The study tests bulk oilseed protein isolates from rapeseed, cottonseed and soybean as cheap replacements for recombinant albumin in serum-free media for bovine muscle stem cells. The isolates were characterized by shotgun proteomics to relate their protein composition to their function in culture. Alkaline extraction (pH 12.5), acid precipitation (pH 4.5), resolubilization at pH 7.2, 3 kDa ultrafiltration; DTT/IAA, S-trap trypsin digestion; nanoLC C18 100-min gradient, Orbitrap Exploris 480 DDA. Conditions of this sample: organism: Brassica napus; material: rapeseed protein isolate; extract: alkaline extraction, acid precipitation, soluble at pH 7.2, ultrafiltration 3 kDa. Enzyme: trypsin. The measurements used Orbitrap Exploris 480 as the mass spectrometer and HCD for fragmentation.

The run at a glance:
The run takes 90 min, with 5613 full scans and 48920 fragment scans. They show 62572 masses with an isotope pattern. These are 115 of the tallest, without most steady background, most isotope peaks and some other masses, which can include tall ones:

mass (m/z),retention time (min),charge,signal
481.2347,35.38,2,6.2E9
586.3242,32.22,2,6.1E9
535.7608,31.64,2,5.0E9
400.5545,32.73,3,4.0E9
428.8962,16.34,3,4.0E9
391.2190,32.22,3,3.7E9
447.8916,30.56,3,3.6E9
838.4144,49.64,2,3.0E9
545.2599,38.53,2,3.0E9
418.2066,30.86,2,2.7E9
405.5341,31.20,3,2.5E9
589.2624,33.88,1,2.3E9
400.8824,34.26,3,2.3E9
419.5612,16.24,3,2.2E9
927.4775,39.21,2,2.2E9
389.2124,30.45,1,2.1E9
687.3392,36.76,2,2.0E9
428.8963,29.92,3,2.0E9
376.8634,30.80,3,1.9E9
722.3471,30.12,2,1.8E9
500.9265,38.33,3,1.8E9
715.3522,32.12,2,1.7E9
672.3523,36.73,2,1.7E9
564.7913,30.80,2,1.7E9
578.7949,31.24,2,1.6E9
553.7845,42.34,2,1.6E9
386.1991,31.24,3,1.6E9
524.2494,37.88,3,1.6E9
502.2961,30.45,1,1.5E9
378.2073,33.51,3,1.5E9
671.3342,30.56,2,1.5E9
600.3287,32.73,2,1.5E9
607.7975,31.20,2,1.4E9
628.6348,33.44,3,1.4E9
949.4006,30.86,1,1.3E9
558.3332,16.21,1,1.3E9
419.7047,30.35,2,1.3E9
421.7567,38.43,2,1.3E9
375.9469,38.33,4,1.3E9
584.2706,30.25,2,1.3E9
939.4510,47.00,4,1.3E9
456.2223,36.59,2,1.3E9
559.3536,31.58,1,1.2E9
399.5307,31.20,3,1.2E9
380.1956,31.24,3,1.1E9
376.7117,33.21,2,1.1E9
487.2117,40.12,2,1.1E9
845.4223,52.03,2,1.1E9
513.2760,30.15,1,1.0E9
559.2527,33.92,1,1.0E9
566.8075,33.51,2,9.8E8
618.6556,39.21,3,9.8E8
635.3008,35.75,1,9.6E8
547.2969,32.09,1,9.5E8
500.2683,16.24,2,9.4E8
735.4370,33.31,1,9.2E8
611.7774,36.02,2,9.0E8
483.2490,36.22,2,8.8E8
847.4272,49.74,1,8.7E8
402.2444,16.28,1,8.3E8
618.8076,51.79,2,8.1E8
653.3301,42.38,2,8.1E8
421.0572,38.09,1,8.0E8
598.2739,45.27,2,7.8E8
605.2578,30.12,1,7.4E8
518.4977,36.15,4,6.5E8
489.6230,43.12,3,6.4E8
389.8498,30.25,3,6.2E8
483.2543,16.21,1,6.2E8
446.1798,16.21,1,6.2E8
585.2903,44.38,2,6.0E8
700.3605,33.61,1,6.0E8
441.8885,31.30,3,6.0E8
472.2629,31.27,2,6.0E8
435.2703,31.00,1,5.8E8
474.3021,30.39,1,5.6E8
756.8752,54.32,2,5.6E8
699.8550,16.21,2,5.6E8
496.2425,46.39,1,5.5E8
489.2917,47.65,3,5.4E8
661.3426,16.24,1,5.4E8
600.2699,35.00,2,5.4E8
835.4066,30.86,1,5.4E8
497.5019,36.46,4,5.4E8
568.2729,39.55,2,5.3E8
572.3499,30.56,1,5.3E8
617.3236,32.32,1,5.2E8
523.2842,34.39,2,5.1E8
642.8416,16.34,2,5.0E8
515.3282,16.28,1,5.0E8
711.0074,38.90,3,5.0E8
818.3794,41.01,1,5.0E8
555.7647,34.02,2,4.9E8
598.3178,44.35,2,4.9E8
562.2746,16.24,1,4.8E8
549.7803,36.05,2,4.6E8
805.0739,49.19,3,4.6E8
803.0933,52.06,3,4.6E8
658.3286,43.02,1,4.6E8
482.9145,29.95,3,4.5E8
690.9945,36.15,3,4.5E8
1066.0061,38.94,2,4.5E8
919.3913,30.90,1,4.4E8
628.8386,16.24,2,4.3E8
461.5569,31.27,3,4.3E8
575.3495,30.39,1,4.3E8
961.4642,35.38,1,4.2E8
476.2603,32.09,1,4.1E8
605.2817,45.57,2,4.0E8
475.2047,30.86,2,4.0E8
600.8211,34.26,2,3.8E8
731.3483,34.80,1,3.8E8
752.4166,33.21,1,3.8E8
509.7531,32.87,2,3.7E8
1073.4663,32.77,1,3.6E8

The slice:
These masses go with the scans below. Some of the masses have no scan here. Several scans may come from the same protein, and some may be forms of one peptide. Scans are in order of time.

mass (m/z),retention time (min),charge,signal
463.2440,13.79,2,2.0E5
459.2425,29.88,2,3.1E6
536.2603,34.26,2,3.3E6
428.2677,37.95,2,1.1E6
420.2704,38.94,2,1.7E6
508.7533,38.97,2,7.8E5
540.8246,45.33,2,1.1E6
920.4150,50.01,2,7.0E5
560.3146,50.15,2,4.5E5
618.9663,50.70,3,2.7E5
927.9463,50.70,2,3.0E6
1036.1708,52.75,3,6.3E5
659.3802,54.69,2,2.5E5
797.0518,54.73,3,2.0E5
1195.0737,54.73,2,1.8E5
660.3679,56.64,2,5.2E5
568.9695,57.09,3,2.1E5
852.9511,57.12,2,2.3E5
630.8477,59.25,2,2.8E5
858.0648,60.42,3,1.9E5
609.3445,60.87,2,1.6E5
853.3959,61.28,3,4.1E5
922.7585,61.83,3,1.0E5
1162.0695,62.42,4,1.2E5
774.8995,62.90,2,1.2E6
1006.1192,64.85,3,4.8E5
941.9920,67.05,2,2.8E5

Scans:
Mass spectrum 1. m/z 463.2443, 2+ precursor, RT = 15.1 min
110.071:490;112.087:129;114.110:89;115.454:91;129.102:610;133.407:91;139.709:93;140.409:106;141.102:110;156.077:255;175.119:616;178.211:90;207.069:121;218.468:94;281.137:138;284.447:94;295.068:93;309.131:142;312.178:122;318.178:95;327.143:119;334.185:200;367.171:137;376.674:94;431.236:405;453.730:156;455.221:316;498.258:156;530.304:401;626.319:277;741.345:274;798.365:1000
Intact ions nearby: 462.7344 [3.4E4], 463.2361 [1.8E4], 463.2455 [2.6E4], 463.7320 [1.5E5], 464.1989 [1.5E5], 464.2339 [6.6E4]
Top candidate: unidentified

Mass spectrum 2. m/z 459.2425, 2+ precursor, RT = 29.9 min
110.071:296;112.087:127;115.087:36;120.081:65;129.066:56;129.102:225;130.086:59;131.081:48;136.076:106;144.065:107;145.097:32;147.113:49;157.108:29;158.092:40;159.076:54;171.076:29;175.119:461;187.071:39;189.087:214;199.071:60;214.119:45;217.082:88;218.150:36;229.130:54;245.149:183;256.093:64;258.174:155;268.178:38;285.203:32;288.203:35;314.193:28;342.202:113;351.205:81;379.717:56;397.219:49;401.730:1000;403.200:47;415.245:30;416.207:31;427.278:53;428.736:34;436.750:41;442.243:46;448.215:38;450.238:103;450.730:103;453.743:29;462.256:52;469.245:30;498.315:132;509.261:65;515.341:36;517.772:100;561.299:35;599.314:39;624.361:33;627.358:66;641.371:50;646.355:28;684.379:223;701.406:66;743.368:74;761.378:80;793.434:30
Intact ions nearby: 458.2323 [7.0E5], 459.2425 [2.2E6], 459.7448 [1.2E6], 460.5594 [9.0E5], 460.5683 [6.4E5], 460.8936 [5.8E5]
Top candidate: DTGEALRR, probable
Source protein: PdxS/SNZ N-terminal domain-containing protein (HID58_043978, A0ABQ8BI22)
Ion assignments: 112.087 -> imm R-NH3 | 131.081 -> internal TG-CO | 157.108 -> y(1)-H2O | 158.092 -> y(1)-NH3 | 159.076 -> internal TG | 175.119 -> y(1) | 187.071 -> internal GE | 189.087 -> a(2) | 199.071 -> b(2)-H2O | 217.082 -> b(2) | 256.093 -> b(3)-H2O | 258.174 -> y(4)^2 | 314.193 -> y(2)-NH3 | 342.202 -> y(6)-H2O^2 | 351.205 -> y(6)^2 | 401.730 -> y(7)^2 | 427.278 -> y(3)-NH3 | 450.238 -> precursor-H2O^2 | 450.730 -> precursor-NH3^2 | 498.315 -> y(4)-NH3 | 515.341 -> y(4) | 627.358 -> y(5)-NH3 | 684.379 -> y(6)-NH3 | 701.406 -> y(6) | 743.368 -> b(7)

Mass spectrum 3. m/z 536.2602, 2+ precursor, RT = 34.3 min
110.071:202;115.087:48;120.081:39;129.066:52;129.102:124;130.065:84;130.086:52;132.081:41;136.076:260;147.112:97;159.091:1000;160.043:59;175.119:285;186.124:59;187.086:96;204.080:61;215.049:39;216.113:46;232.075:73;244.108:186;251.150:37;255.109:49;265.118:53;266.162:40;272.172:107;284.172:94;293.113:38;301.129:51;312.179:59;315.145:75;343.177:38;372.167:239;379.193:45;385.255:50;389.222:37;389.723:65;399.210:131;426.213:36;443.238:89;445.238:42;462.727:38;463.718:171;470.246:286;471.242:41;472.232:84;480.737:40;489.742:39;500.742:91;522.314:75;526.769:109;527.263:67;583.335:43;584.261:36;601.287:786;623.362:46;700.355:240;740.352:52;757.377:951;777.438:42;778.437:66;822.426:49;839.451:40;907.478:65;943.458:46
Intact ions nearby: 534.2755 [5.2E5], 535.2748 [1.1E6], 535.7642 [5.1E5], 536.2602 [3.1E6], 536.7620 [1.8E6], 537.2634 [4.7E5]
Top candidate: AGWGVMASHR, secure
Source protein: phosphopyruvate hydratase (DARMORV10_A03P20180.1, A0A816VND4)
Ion assignments: 110.071 -> imm H | 129.066 -> b(2) | 159.091 -> imm W | 175.119 -> y(1) | 216.113 -> internal GW-CO | 244.108 -> internal GW | 301.129 -> internal GWG | 312.179 -> y(2) | 315.145 -> b(3) | 343.177 -> internal WGV | 372.167 -> b(4) | 379.193 -> y(7)^2 | 399.210 -> y(3) | 463.718 -> y(8)-NH3^2 | 470.246 -> y(4) | 472.232 -> y(8)^2 | 500.742 -> y(9)^2 | 584.261 -> b(6)-H2O | 601.287 -> y(5) | 700.355 -> y(6) | 740.352 -> y(7)-NH3 | 757.377 -> y(7) | 943.458 -> y(8)

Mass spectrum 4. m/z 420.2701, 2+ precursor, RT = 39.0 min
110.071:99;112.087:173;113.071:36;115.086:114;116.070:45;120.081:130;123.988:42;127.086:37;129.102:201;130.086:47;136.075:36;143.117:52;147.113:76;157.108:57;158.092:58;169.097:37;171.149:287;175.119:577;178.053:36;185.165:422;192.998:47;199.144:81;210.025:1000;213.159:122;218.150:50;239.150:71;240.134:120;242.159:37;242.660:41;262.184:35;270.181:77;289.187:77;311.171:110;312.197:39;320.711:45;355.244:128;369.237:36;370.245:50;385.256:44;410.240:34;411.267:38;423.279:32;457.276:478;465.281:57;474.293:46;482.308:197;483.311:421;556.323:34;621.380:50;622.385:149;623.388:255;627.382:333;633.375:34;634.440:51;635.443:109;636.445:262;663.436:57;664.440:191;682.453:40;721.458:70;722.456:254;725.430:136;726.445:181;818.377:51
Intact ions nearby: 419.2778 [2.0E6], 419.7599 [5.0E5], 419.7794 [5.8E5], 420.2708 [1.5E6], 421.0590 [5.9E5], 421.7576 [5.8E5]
Top candidate: IVGIPAAAK, secure
Source protein: Heat shock 70 kDa protein 8 (HID58_017859, A0ABQ8D8A2)
Ion assignments: 129.102 -> y(1)-H2O | 130.086 -> y(1)-NH3 | 147.113 -> y(1) | 185.165 -> a(2) | 213.159 -> b(2) | 218.150 -> y(2) | 240.134 -> internal PAA | 270.181 -> b(3) | 289.187 -> y(3) | 311.171 -> internal PAAA | 411.267 -> precursor-H2O^2 | 457.276 -> y(5) | 622.385 -> b(7) | 627.382 -> y(7) | 726.445 -> y(8)

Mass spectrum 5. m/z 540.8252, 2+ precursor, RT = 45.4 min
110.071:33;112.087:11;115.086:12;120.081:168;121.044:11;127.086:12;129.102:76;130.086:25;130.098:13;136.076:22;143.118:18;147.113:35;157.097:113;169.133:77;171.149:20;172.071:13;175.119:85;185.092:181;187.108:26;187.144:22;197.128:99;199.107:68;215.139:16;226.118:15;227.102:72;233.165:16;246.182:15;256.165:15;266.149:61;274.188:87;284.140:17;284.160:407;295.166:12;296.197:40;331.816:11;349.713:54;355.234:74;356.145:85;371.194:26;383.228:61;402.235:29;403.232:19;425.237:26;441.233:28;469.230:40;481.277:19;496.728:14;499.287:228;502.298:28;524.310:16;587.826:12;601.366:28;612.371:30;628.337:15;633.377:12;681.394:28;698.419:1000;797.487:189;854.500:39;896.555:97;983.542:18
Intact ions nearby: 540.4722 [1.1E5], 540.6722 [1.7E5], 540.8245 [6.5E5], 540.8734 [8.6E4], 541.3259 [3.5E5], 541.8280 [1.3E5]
Top candidate: SPVVPVVEVR, secure
Source protein: Heat shock 70 kDa protein 8 (HID58_017859, A0ABQ8D8A2)
Ion assignments: 112.087 -> imm R-NH3 | 157.097 -> a(2) | 169.133 -> internal PV-CO | 175.119 -> y(1) | 185.092 -> b(2) | 197.128 -> internal PV | 256.165 -> a(3) | 266.149 -> b(3)-H2O | 274.188 -> y(2) | 284.160 -> b(3) | 296.197 -> internal PVV | 349.713 -> y(6)^2 | 355.234 -> a(4) | 383.228 -> b(4) | 403.232 -> y(3) | 425.237 -> internal PVVE | 502.298 -> y(4) | 524.310 -> internal PVVEV | 601.366 -> y(5) | 681.394 -> y(6)-NH3 | 698.419 -> y(6) | 797.487 -> y(7) | 896.555 -> y(8)

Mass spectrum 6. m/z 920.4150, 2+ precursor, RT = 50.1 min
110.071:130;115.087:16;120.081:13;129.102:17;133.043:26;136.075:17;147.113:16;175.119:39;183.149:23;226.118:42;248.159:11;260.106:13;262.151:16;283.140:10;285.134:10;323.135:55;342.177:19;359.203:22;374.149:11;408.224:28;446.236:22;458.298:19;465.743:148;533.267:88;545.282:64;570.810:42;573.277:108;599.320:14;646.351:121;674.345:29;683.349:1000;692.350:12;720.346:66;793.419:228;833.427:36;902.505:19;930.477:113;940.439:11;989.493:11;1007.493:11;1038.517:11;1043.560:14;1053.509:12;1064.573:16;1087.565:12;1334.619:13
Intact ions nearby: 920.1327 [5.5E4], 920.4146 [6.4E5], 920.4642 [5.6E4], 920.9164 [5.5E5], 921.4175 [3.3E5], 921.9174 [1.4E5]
Top candidate: not identified

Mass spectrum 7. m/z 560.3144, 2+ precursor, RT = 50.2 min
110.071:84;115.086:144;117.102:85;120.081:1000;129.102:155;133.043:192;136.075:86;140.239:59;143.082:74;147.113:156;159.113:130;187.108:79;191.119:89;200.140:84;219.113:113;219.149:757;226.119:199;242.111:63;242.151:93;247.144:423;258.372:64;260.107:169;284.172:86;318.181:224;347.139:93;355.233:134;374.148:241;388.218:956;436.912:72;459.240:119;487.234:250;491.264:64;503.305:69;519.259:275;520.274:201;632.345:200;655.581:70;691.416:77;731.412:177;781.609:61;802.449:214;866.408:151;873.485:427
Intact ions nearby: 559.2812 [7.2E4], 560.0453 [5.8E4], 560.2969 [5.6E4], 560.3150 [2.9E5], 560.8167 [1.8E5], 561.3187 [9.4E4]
Top candidate: VFAAVLMPGSK, secure
Source protein: Heat shock 70 kDa protein 8 (HID58_017859, A0ABQ8D8A2)
Ion assignments: 115.086 -> internal AA-CO | 120.081 -> imm F | 129.102 -> y(1)-H2O | 143.082 -> internal AA | 147.113 -> y(1) | 191.119 -> internal FA-CO | 219.113 -> internal FA | 219.149 -> a(2) | 242.151 -> internal AAV | 247.144 -> b(2) | 318.181 -> b(3) | 355.233 -> internal AAVL | 388.218 -> y(4) | 519.259 -> y(5) | 632.345 -> y(6) | 731.412 -> y(7) | 802.449 -> y(8) | 873.485 -> y(9)

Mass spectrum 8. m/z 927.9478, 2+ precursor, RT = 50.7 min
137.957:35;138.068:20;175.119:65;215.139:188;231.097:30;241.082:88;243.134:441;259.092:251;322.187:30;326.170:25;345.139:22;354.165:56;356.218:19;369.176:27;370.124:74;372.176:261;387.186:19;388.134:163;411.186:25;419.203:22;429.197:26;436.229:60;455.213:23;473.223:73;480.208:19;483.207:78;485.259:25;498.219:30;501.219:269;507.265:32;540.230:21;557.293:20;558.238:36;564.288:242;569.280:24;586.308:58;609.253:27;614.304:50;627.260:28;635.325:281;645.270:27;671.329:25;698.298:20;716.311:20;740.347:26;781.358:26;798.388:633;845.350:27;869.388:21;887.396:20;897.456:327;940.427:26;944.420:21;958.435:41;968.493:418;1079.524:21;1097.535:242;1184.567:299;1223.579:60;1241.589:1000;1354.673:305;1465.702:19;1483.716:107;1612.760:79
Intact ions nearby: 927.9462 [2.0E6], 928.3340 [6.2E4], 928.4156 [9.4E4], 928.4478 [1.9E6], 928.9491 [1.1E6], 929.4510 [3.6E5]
Top candidate: IEEELGSEAVYAGANFR, secure
Source protein: phosphopyruvate hydratase (DARMORV10_A03P20180.1, A0A816VND4)
Ion assignments: 175.119 -> y(1) | 215.139 -> a(2) | 231.097 -> internal EE-CO | 241.082 -> internal EE-H2O | 243.134 -> b(2) | 259.092 -> internal EE | 322.187 -> y(2) | 345.139 -> internal GSEA | 354.165 -> b(3)-H2O | 370.124 -> internal EEE-H2O | 372.176 -> b(3) | 387.186 -> internal ELGS | 388.134 -> internal EEE | 419.203 -> y(3)-NH3 | 429.197 -> internal EELG | 436.229 -> y(3) | 473.223 -> a(4) | 483.207 -> b(4)-H2O | 501.219 -> b(4) | 507.265 -> y(4) | 564.288 -> y(5) | 586.308 -> a(5) | 614.304 -> b(5) | 635.325 -> y(6) | 671.329 -> b(6) | 740.347 -> b(7)-H2O | 781.358 -> y(7)-NH3 | 798.388 -> y(7) | 869.388 -> b(8)-H2O | 887.396 -> b(8) | 897.456 -> y(8) | 940.427 -> b(9)-H2O | 958.435 -> b(9) | 968.493 -> y(9) | 1079.524 -> y(10)-H2O | 1097.535 -> y(10) | 1184.567 -> y(11) | 1223.579 -> y(12)-H2O | 1241.589 -> y(12) | 1354.673 -> y(13) | 1465.702 -> y(14)-H2O | 1483.716 -> y(14) | 1612.760 -> y(15)

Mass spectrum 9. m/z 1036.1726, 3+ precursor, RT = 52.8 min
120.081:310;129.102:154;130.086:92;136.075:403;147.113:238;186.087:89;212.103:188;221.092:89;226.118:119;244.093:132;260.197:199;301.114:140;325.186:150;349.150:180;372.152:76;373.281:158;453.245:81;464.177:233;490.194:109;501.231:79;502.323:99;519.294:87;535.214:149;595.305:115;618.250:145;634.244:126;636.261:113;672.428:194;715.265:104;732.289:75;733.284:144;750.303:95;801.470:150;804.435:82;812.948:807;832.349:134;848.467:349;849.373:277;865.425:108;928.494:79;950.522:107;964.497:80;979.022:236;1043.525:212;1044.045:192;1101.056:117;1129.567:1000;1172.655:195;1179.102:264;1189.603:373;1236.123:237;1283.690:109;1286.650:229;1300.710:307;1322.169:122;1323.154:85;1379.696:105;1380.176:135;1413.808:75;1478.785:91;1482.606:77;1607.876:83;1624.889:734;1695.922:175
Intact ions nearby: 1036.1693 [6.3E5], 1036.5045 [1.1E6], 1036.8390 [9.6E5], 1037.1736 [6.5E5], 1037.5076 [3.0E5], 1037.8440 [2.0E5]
Top candidate: YGQDATNVGDEGGFAPNIQENKEGLELLK, secure
Source protein: phosphopyruvate hydratase (DARMORV10_A03P20180.1, A0A816VND4)
Ion assignments: 120.081 -> imm F | 129.102 -> y(1)-H2O | 130.086 -> y(1)-NH3 | 136.075 -> imm Y | 147.113 -> y(1) | 186.087 -> internal GQ | 212.103 -> internal PN | 221.092 -> b(2) | 244.093 -> internal QD | 260.197 -> y(2) | 301.114 -> internal GQD | 325.186 -> internal PNI | 349.150 -> b(3) | 372.152 -> internal QEN | 373.281 -> y(3) | 453.245 -> internal PNIQ | 464.177 -> b(4) | 501.231 -> internal ENKE | 502.323 -> y(4) | 535.214 -> b(5) | 618.250 -> b(6)-H2O | 636.261 -> b(6) | 672.428 -> y(6) | 732.289 -> b(7)-H2O | 733.284 -> b(7)-NH3 | 750.303 -> b(7) | 801.470 -> y(7) | 804.435 -> y(14)-NH3^2 | 812.948 -> y(14)^2 | 832.349 -> b(8)-NH3 | 848.467 -> y(15)^2 | 849.373 -> b(8) | 979.022 -> y(18)^2 | 1101.056 -> y(20)^2 | 1129.567 -> y(21)^2 | 1172.655 -> y(10) | 1179.102 -> y(22)^2 | 1236.123 -> y(23)^2 | 1283.690 -> y(11)-NH3 | 1286.650 -> y(24)^2 | 1300.710 -> y(11) | 1322.169 -> y(25)^2 | 1482.606 -> b(15) | 1607.876 -> y(14)-NH3 | 1624.889 -> y(14) | 1695.922 -> y(15)

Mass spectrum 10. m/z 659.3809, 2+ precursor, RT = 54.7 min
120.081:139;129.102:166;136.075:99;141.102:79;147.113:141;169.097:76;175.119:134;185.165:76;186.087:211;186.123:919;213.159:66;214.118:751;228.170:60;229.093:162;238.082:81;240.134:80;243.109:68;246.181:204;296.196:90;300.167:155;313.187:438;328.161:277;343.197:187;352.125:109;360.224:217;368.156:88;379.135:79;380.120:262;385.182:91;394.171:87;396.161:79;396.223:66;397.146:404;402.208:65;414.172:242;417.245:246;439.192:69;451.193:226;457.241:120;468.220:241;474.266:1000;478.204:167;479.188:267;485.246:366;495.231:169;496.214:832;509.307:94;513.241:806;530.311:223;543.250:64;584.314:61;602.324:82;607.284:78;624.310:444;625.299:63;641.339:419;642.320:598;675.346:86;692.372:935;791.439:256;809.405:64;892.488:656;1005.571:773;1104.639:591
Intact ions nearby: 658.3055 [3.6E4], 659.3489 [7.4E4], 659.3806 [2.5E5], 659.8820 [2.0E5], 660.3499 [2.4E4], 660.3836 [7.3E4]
Top candidate: NVVLTVPVSFSR, probable
Source protein: Heat shock 70 kDa protein 8 (HID58_017859, A0ABQ8D8A2)
Ion assignments: 120.081 -> imm F | 175.119 -> y(1) | 186.123 -> a(2) | 214.118 -> b(2) | 296.196 -> internal VPV | 313.187 -> b(3) | 396.223 -> y(7)^2 | 509.307 -> b(5)-H2O | 675.346 -> y(6)-NH3 | 692.372 -> y(6) | 791.439 -> y(7) | 892.488 -> y(8) | 1005.571 -> y(9) | 1104.639 -> y(10)

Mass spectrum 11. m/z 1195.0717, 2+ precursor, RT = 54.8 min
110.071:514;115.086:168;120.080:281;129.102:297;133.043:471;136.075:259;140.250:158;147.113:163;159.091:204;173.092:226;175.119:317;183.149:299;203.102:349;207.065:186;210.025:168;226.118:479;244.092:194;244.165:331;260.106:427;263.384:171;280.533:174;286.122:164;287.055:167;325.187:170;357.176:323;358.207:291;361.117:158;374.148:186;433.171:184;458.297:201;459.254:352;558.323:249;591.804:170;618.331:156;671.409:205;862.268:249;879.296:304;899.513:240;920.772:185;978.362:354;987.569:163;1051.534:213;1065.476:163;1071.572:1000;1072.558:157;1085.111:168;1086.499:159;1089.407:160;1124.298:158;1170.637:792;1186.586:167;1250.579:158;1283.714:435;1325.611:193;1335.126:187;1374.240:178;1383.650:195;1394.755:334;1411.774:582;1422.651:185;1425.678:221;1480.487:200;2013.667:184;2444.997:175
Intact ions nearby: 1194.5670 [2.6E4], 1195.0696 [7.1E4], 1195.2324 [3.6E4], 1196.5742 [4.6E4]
Top candidate: MTAEC(+57.02)GDNVQIVGDDLLVTNPK, secure
Source protein: phosphopyruvate hydratase (DARMORV10_A03P20180.1, A0A816VND4)
Ion assignments: 129.102 -> y(1)-H2O | 133.043 -> imm C(cam) | 147.113 -> y(1) | 244.165 -> y(2) | 286.122 -> b(3)-H2O | 358.207 -> y(3) | 361.117 -> internal AEC(+57.02) | 433.171 -> b(4) | 459.254 -> y(4) | 558.323 -> y(5) | 671.409 -> y(6) | 862.268 -> b(8)-NH3 | 879.296 -> b(8) | 899.513 -> y(8) | 978.362 -> b(9) | 1071.572 -> y(10) | 1089.407 -> b(10)-NH3 | 1170.637 -> y(11) | 1283.714 -> y(12) | 1394.755 -> y(13)-NH3 | 1411.774 -> y(13)

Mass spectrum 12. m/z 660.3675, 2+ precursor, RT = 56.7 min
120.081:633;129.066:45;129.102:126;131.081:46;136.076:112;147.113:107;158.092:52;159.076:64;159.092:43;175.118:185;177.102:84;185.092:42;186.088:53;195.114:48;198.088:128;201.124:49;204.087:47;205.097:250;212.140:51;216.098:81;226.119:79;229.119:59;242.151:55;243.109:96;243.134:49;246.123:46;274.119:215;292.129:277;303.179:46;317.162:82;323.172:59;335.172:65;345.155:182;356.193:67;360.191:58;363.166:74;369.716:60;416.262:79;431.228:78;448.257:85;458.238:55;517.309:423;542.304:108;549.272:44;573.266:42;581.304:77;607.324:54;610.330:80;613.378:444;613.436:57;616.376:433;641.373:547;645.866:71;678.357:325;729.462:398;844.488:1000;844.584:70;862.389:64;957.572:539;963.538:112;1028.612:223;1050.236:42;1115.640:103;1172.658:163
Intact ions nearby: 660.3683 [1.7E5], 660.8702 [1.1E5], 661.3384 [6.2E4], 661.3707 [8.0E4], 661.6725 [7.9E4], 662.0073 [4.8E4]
Top candidate: FGSALDLVTLQR, secure
Source protein: Heat shock 70 kDa protein 8 (HID58_017859, A0ABQ8D8A2)
Ion assignments: 120.081 -> imm F | 131.081 -> internal SA-CO | 158.092 -> y(1)-NH3 | 159.076 -> internal SA | 175.118 -> y(1) | 177.102 -> a(2) | 198.088 -> internal GSA-H2O | 201.124 -> internal VT | 205.097 -> b(2) | 216.098 -> internal GSA | 229.119 -> internal LD | 242.151 -> internal LQ | 274.119 -> b(3)-H2O | 292.129 -> b(3) | 303.179 -> y(2) | 335.172 -> a(4) | 345.155 -> b(4)-H2O | 363.166 -> b(4) | 416.262 -> y(3) | 458.238 -> b(5)-H2O | 517.309 -> y(4) | 573.266 -> b(6)-H2O | 616.376 -> y(5) | 729.462 -> y(6) | 844.488 -> y(7) | 957.572 -> y(8) | 1028.612 -> y(9) | 1115.640 -> y(10) | 1172.658 -> y(11)

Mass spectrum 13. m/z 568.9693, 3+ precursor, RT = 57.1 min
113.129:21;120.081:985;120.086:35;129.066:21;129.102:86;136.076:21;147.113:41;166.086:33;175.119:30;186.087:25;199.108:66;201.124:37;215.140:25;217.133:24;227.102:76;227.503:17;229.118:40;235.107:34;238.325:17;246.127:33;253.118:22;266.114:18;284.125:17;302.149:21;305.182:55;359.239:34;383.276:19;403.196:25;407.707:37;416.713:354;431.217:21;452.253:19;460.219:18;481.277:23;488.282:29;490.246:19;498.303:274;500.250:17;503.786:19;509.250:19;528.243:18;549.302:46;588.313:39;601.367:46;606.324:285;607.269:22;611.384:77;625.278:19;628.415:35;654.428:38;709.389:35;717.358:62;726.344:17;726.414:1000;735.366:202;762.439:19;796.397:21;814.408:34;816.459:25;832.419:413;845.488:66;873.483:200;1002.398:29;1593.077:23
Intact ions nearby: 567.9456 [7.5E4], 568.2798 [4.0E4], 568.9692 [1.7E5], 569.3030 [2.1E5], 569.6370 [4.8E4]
Top candidate: RLLDIDFPEGPFGTK, secure
Source protein: Uncharacterized protein (HID58_019430, A0ABQ8DCT9)
Ion assignments: 120.081 -> imm F | 129.102 -> y(1)-H2O | 147.113 -> y(1) | 199.108 -> internal PE-CO | 201.124 -> internal LD-CO | 227.102 -> internal PE | 229.118 -> internal LD | 266.114 -> internal PEG-H2O | 284.125 -> internal PEG | 302.149 -> internal GPF | 305.182 -> y(3) | 383.276 -> b(3) | 403.196 -> internal PFGT | 407.707 -> y(8)-H2O^2 | 416.713 -> y(8)^2 | 452.253 -> y(4) | 481.277 -> b(4)-NH3 | 490.246 -> y(9)^2 | 498.303 -> b(4) | 528.243 -> internal PEGPF | 549.302 -> y(5) | 588.313 -> y(6)-H2O | 606.324 -> y(6) | 611.384 -> b(5) | 709.389 -> b(6)-NH3 | 717.358 -> y(7)-H2O | 726.414 -> b(6) | 735.366 -> y(7) | 814.408 -> y(8)-H2O | 832.419 -> y(8) | 845.488 -> a(7) | 873.483 -> b(7)

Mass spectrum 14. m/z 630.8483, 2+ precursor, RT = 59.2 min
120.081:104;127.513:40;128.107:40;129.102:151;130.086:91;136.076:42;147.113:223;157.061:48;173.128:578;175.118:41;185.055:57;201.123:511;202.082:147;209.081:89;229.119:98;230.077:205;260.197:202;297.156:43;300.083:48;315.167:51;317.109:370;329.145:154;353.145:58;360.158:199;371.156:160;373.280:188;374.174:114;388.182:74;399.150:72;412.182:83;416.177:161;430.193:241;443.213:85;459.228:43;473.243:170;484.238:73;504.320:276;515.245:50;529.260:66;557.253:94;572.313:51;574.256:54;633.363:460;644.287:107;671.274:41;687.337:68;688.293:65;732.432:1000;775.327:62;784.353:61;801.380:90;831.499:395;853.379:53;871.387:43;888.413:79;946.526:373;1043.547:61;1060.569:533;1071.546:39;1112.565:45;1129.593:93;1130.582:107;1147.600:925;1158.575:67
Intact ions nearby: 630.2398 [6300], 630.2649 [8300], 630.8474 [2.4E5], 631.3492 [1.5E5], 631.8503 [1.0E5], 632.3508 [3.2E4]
Top candidate: ISNDVVEMLLK, secure
Source protein: V-type proton ATPase subunit G (HID58_053218, A0ABQ8AE30)
Ion assignments: 129.102 -> y(1)-H2O | 130.086 -> y(1)-NH3 | 147.113 -> y(1) | 173.128 -> a(2) | 201.123 -> b(2) | 202.082 -> internal SN | 229.119 -> internal VE | 230.077 -> internal ND | 260.197 -> y(2) | 297.156 -> b(3)-H2O | 315.167 -> b(3) | 317.109 -> internal SND | 329.145 -> internal NDV | 360.158 -> internal VEM | 373.280 -> y(3) | 374.174 -> internal EML | 412.182 -> b(4)-H2O | 416.177 -> internal SNDV | 430.193 -> b(4) | 443.213 -> internal DVVE | 459.228 -> internal VVEM | 473.243 -> internal VEML | 504.320 -> y(4) | 529.260 -> b(5) | 633.363 -> y(5) | 732.432 -> y(6) | 831.499 -> y(7) | 871.387 -> b(8)-NH3 | 888.413 -> b(8) | 946.526 -> y(8) | 1043.547 -> y(9)-NH3 | 1060.569 -> y(9) | 1129.593 -> y(10)-H2O | 1130.582 -> y(10)-NH3 | 1147.600 -> y(10)

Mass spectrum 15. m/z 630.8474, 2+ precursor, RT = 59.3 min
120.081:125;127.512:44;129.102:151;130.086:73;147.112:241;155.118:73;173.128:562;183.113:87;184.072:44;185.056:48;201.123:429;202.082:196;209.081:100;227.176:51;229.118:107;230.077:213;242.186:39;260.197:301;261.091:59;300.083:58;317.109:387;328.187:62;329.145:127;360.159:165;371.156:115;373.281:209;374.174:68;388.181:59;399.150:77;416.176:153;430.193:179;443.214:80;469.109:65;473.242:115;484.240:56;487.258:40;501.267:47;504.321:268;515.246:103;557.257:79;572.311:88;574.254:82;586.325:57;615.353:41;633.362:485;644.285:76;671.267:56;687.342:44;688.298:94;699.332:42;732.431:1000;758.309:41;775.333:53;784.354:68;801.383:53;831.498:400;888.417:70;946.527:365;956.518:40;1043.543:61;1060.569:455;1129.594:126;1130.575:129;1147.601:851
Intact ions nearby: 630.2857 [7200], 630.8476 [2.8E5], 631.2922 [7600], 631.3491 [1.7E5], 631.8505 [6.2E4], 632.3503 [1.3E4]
The same precursor as scan 14 and at about the same time. Shared peaks include that scan's y(3), y(4), y(5), y(6), y(7), y(8), y(9) and y(10).
Top candidate: ISNDVVEMLLK, secure
Source protein: V-type proton ATPase subunit G (HID58_053218, A0ABQ8AE30)
Ion assignments: 129.102 -> y(1)-H2O | 130.086 -> y(1)-NH3 | 147.112 -> y(1) | 173.128 -> a(2) | 183.113 -> b(2)-H2O | 184.072 -> internal SN-H2O | 201.123 -> b(2) | 202.082 -> internal SN | 227.176 -> internal LL | 229.118 -> internal VE | 230.077 -> internal ND | 242.186 -> y(2)-H2O | 260.197 -> y(2) | 261.091 -> internal EM | 317.109 -> internal SND | 328.187 -> internal VVE | 329.145 -> internal NDV | 360.159 -> internal VEM | 373.281 -> y(3) | 374.174 -> internal EML | 416.176 -> internal SNDV | 430.193 -> b(4) | 443.214 -> internal DVVE | 473.242 -> internal VEML | 487.258 -> internal EMLL | 504.321 -> y(4) | 615.353 -> y(5)-H2O | 633.362 -> y(5) | 732.431 -> y(6) | 831.498 -> y(7) | 888.417 -> b(8) | 946.527 -> y(8) | 1043.543 -> y(9)-NH3 | 1060.569 -> y(9) | 1129.594 -> y(10)-H2O | 1130.575 -> y(10)-NH3 | 1147.601 -> y(10)

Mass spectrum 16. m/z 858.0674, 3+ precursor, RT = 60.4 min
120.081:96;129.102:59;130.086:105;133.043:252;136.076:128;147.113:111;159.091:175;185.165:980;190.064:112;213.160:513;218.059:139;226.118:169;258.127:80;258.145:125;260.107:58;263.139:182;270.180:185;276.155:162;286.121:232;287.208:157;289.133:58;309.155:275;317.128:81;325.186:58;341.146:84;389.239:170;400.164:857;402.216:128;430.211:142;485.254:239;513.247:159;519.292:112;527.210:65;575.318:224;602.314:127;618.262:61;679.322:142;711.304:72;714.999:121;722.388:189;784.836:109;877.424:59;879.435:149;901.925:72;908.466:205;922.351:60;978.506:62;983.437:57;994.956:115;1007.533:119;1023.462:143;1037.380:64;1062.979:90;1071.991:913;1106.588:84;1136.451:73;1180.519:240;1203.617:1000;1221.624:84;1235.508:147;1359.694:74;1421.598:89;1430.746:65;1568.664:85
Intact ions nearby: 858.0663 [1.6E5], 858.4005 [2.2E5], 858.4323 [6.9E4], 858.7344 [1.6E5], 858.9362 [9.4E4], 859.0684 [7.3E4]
Top candidate: no confident match

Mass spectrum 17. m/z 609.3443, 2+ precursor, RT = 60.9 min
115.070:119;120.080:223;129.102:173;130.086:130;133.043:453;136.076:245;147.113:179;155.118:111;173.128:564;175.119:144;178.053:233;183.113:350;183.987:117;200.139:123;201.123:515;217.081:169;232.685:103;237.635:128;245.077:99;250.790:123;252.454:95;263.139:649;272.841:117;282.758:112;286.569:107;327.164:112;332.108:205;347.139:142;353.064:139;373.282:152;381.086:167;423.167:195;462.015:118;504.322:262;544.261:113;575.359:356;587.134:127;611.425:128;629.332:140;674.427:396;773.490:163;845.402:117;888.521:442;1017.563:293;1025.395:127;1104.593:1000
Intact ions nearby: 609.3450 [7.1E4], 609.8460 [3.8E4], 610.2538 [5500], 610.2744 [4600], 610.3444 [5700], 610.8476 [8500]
Top candidate: ISEDVVAMLLK, secure
Source protein: a variant or close relative of V-type proton ATPase subunit G (HID58_053218, A0ABQ8AE30)
Ion assignments: 129.102 -> y(1)-H2O | 130.086 -> y(1)-NH3 | 147.113 -> y(1) | 173.128 -> a(2) | 183.113 -> b(2)-H2O | 201.123 -> b(2) | 217.081 -> internal SE | 245.077 -> internal ED | 332.108 -> internal SED | 373.282 -> y(3) | 504.322 -> y(4) | 544.261 -> b(5) | 575.359 -> y(5) | 674.427 -> y(6) | 773.490 -> y(7) | 845.402 -> b(8) | 888.521 -> y(8) | 1017.563 -> y(9) | 1104.593 -> y(10)

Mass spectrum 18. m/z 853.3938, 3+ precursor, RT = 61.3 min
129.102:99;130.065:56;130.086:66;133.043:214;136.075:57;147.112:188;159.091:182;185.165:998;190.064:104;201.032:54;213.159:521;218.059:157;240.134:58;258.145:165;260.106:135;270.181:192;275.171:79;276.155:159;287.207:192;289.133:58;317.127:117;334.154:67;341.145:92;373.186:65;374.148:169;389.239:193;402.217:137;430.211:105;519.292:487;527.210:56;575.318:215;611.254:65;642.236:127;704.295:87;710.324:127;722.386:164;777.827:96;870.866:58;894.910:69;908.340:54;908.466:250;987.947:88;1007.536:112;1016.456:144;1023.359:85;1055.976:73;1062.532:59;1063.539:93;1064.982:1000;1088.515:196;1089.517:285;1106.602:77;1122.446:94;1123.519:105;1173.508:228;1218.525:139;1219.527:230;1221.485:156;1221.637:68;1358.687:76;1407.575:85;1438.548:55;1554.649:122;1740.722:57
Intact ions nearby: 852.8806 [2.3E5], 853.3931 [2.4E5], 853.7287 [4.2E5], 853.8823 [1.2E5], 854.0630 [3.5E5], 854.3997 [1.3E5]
Top candidate: IVGC(+57.02)PGGEGEDEHDVVWFWLEK, secure
Source protein: Uncharacterized protein (HID58_019430, A0ABQ8DCT9)
Ion assignments: 129.102 -> y(1)-H2O | 130.086 -> y(1)-NH3 | 133.043 -> imm C(cam) | 147.112 -> y(1) | 159.091 -> imm W | 185.165 -> a(2) | 190.064 -> internal GC(+57.02)-CO | 213.159 -> b(2) | 218.059 -> internal GC(+57.02) | 258.145 -> y(2)-H2O | 270.181 -> b(3) | 276.155 -> y(2) | 317.127 -> internal VGC(+57.02) | 334.154 -> internal WF | 341.145 -> internal PGGE | 389.239 -> y(3) | 402.217 -> a(4) | 430.211 -> b(4) | 527.210 -> internal PGGEGE | 575.318 -> y(4) | 722.386 -> y(5) | 894.910 -> y(14)^2 | 908.466 -> y(6) | 987.947 -> y(16)^2 | 1007.536 -> y(7) | 1016.456 -> y(17)^2 | 1055.976 -> y(18)-H2O^2 | 1064.982 -> y(18)^2 | 1106.602 -> y(8) | 1173.508 -> y(20)^2 | 1221.637 -> y(9) | 1358.687 -> y(10)

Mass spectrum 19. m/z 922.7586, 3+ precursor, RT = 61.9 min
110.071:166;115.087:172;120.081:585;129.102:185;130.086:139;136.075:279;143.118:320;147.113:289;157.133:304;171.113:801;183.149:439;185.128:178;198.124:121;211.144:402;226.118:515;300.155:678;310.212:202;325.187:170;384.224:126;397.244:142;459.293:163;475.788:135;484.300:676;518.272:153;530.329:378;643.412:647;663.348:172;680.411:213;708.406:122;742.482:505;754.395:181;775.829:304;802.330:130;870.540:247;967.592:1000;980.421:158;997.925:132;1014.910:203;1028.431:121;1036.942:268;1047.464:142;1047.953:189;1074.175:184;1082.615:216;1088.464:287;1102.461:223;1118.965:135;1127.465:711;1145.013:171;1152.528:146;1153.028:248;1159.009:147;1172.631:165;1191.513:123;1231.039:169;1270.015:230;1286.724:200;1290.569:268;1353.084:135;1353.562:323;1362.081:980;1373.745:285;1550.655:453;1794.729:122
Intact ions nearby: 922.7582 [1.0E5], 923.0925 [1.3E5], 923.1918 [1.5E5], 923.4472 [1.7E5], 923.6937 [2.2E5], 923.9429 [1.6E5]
Top candidate: VAEYPIVSIEDPFDQDDWEHYAK, probable
Source protein: phosphopyruvate hydratase (DARMORV10_A03P20180.1, A0A816VND4)
Ion assignments: 110.071 -> imm H | 120.081 -> imm F | 129.102 -> y(1)-H2O | 130.086 -> y(1)-NH3 | 136.075 -> imm Y | 143.118 -> a(2) | 147.113 -> y(1) | 171.113 -> b(2) | 300.155 -> b(3) | 310.212 -> internal PIV | 397.244 -> internal PIVS | 518.272 -> y(4) | 775.829 -> y(12)^2 | 997.925 -> y(16)^2 | 1047.464 -> y(17)^2 | 1152.528 -> y(19)^2 | 1153.028 -> y(19)^2 iso1 | 1191.513 -> y(9) | 1550.655 -> y(12) | 1794.729 -> y(14)

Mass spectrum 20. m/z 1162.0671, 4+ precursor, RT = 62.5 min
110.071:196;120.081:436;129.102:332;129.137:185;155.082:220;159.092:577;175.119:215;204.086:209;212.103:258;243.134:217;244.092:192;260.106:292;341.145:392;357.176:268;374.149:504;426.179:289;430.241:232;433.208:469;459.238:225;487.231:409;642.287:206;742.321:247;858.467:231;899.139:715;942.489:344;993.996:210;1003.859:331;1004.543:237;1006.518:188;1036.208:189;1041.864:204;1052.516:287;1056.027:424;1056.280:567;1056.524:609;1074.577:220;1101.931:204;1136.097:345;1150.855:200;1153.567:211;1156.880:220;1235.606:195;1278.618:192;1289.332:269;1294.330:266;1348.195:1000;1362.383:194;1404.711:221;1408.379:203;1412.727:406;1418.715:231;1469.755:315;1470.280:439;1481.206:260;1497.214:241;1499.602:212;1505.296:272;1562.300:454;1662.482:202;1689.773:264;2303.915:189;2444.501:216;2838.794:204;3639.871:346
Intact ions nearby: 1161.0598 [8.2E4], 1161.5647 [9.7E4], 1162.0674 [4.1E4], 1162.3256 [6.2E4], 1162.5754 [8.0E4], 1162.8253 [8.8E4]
Top candidate: no reliable match

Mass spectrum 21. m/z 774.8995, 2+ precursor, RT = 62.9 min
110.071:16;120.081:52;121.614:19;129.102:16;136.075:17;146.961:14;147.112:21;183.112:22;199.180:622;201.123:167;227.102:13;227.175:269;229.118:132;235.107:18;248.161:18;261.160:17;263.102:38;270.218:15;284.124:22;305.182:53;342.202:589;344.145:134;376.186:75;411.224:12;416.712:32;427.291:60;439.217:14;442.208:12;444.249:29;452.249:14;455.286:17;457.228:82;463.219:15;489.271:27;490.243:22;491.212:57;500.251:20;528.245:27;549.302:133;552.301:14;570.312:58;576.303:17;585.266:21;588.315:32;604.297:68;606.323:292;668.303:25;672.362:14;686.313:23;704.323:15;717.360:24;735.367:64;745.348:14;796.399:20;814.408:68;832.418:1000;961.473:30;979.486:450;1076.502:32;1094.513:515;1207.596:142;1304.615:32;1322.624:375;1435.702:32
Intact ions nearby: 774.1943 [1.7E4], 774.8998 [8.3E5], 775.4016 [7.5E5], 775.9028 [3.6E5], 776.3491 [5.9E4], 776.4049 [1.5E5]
Compared with scan 13, the neutral mass is about 156.10 Da lighter. The peaks in common include scan 13's y(3), y(4), y(5), y(6), y(7), y(8), y(8)^2 and y(9)^2. Shifted by that mass: that scan's b(3) to 227.175 (b(2) here), b(4) to 342.202 (b(3) here), b(5) to 455.286 (b(4) here), b(6) to 570.312 (b(5) here).
Top candidate: LLDIDFPEGPFGTK, secure
Source protein: Uncharacterized protein (HID58_019430, A0ABQ8DCT9)
Ion assignments: 120.081 -> imm F | 129.102 -> y(1)-H2O | 147.112 -> y(1) | 199.180 -> a(2) | 201.123 -> internal LD-CO | 227.102 -> internal PE | 227.175 -> b(2) | 229.118 -> internal LD | 235.107 -> internal DF-CO | 248.161 -> y(2) | 263.102 -> internal DF | 284.124 -> internal PEG | 305.182 -> y(3) | 342.202 -> b(3) | 344.145 -> internal DID | 376.186 -> internal IDF | 416.712 -> y(8)^2 | 427.291 -> a(4) | 452.249 -> y(4) | 455.286 -> b(4) | 457.228 -> internal LDID | 490.243 -> y(9)^2 | 491.212 -> internal DIDF | 528.245 -> internal PEGPF | 549.302 -> y(5) | 552.301 -> b(5)-H2O | 570.312 -> b(5) | 585.266 -> internal PEGPFG | 588.315 -> y(6)-H2O | 604.297 -> y(11)^2 | 606.323 -> y(6) | 717.360 -> y(7)-H2O | 735.367 -> y(7) | 814.408 -> y(8)-H2O | 832.418 -> y(8) | 961.473 -> y(9)-H2O | 979.486 -> y(9) | 1076.502 -> y(10)-H2O | 1094.513 -> y(10) | 1207.596 -> y(11) | 1304.615 -> y(12)-H2O | 1322.624 -> y(12) | 1435.702 -> y(13)

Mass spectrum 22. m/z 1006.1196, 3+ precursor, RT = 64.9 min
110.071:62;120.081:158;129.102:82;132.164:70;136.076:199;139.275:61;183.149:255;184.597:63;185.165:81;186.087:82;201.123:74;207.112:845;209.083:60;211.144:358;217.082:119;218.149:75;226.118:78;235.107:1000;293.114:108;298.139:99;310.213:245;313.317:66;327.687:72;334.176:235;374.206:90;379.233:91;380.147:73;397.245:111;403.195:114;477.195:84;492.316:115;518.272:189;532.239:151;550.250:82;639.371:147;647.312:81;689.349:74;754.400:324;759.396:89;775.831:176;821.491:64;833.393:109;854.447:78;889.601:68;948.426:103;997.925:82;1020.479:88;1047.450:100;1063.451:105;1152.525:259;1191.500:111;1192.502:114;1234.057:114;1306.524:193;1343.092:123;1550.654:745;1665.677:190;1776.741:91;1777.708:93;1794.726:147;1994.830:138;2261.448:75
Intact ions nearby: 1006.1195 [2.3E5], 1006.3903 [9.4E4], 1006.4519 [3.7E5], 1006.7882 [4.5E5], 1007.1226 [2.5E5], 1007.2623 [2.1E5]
Top candidate: SFVTDYPIVSIEDPFDQDDWEHYAK, uncertain; else SFVSEYPIVSIEDPFDQDDWEHYAK, outside chance
Ion assignments (best match): 110.071 -> imm H | 120.081 -> imm F | 129.102 -> y(1)-H2O | 136.076 -> imm Y | 183.149 -> internal PI-CO | 201.123 -> y(2)-NH3 | 207.112 -> a(2) | 211.144 -> internal PI | 217.082 -> internal TD | 218.149 -> y(2) | 235.107 -> b(2) | 310.213 -> internal PIV | 334.176 -> b(3) | 374.206 -> internal YPI | 380.147 -> internal TDY | 397.245 -> internal PIVS | 477.195 -> internal TDYP | 518.272 -> y(4) | 532.239 -> b(5)-H2O | 550.250 -> b(5) | 639.371 -> internal PIVSIE | 647.312 -> y(5) | 775.831 -> y(12)^2 | 833.393 -> y(6) | 948.426 -> y(7) | 997.925 -> y(16)^2 | 1047.450 -> y(17)^2 | 1063.451 -> y(8) | 1152.525 -> y(19)^2 | 1191.500 -> y(9) | 1192.502 -> y(9) iso1 | 1234.057 -> y(20)^2 | 1306.524 -> y(10) | 1550.654 -> y(12) | 1665.677 -> y(13) | 1777.708 -> y(14)-NH3 | 1794.726 -> y(14) | 1994.830 -> y(16)

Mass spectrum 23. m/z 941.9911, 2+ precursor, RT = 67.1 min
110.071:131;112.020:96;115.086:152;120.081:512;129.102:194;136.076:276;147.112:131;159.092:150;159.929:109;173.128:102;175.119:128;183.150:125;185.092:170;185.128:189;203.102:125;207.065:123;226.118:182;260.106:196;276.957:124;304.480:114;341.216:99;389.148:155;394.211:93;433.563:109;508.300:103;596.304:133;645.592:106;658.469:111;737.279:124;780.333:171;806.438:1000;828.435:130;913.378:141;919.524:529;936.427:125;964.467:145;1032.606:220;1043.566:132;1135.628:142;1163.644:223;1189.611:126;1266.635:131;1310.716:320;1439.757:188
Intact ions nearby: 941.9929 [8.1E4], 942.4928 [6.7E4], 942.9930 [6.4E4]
Top candidate: LAMQEFMILPIGASSFK, secure
Source protein: a variant or close relative of phosphopyruvate hydratase (DARMORV10_A03P20180.1, A0A816VND4)
Ion assignments: 120.081 -> imm F | 129.102 -> y(1)-H2O | 147.112 -> y(1) | 185.128 -> b(2) | 260.106 -> internal MQ | 389.148 -> internal MQE | 596.304 -> y(6) | 806.438 -> y(8) | 919.524 -> y(9) | 964.467 -> b(8) | 1032.606 -> y(10) | 1163.644 -> y(11) | 1310.716 -> y(12) | 1439.757 -> y(13)

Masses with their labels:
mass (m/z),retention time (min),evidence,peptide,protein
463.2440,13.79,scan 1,unknown,-
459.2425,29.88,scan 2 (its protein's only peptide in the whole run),DTGEALRR,PdxS/SNZ N-terminal domain-containing protein (A0ABQ8BI22) (rests on one peptide)
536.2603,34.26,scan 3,AGWGVMASHR,phosphopyruvate hydratase (A0A816VND4)
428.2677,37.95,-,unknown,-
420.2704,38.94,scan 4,IVGIPAAAK,Heat shock 70 kDa protein 8 (A0ABQ8D8A2)
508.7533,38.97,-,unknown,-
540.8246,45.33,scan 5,SPVVPVVEVR,Heat shock 70 kDa protein 8 (A0ABQ8D8A2)
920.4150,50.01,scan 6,unknown,-
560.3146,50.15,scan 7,VFAAVLMPGSK,Heat shock 70 kDa protein 8 (A0ABQ8D8A2)
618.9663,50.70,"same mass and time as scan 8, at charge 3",IEEELGSEAVYAGANFR,phosphopyruvate hydratase (A0A816VND4)
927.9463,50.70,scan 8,IEEELGSEAVYAGANFR,phosphopyruvate hydratase (A0A816VND4)
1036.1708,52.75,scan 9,YGQDATNVGDEGGFAPNIQENKEGLELLK,phosphopyruvate hydratase (A0A816VND4)
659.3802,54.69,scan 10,NVVLTVPVSFSR,Heat shock 70 kDa protein 8 (A0ABQ8D8A2)
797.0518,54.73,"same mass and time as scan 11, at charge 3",MTAEC(+57.02)GDNVQIVGDDLLVTNPK,phosphopyruvate hydratase (A0A816VND4)
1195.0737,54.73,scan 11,MTAEC(+57.02)GDNVQIVGDDLLVTNPK,phosphopyruvate hydratase (A0A816VND4)
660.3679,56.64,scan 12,FGSALDLVTLQR,Heat shock 70 kDa protein 8 (A0ABQ8D8A2)
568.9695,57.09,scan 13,RLLDIDFPEGPFGTK,Uncharacterized protein (A0ABQ8DCT9)
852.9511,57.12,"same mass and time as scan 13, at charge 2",RLLDIDFPEGPFGTK,Uncharacterized protein (A0ABQ8DCT9)
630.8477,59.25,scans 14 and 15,ISNDVVEMLLK,V-type proton ATPase subunit G (A0ABQ8AE30)
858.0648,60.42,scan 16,unknown,-
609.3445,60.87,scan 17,ISEDVVAMLLK,a variant or close relative of V-type proton ATPase subunit G (A0ABQ8AE30)
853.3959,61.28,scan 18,IVGC(+57.02)PGGEGEDEHDVVWFWLEK,Uncharacterized protein (A0ABQ8DCT9)
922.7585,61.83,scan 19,VAEYPIVSIEDPFDQDDWEHYAK,phosphopyruvate hydratase (A0A816VND4)
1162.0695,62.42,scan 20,unknown,-
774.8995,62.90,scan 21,LLDIDFPEGPFGTK,Uncharacterized protein (A0ABQ8DCT9)
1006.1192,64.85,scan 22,SFVTDYPIVSIEDPFDQDDWEHYAK (uncertain),-
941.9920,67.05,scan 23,LAMQEFMILPIGASSFK,a variant or close relative of phosphopyruvate hydratase (A0A816VND4)

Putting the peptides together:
- Scans 3, 8, 9, 11, 19 and 23: 6 peptides of phosphopyruvate hydratase (DARMORV10_A03P20180.1, A0A816VND4) or of its close relatives.
- Scans 4, 5, 7, 10 and 12: 5 peptides of Heat shock 70 kDa protein 8 (HID58_017859, A0ABQ8D8A2). These scans cover residues 168-179, 486-494, 513-533 and 552-563 of its 564 residues.
- Scans 13, 18 and 21: 3 peptides of Uncharacterized protein (HID58_019430, A0ABQ8DCT9). These scans cover residues 665-679 and 693-714 of its 1153 residues.
- Scans 14, 15 and 17: 2 peptides of V-type proton ATPase subunit G (HID58_053218, A0ABQ8AE30) or of its close relatives.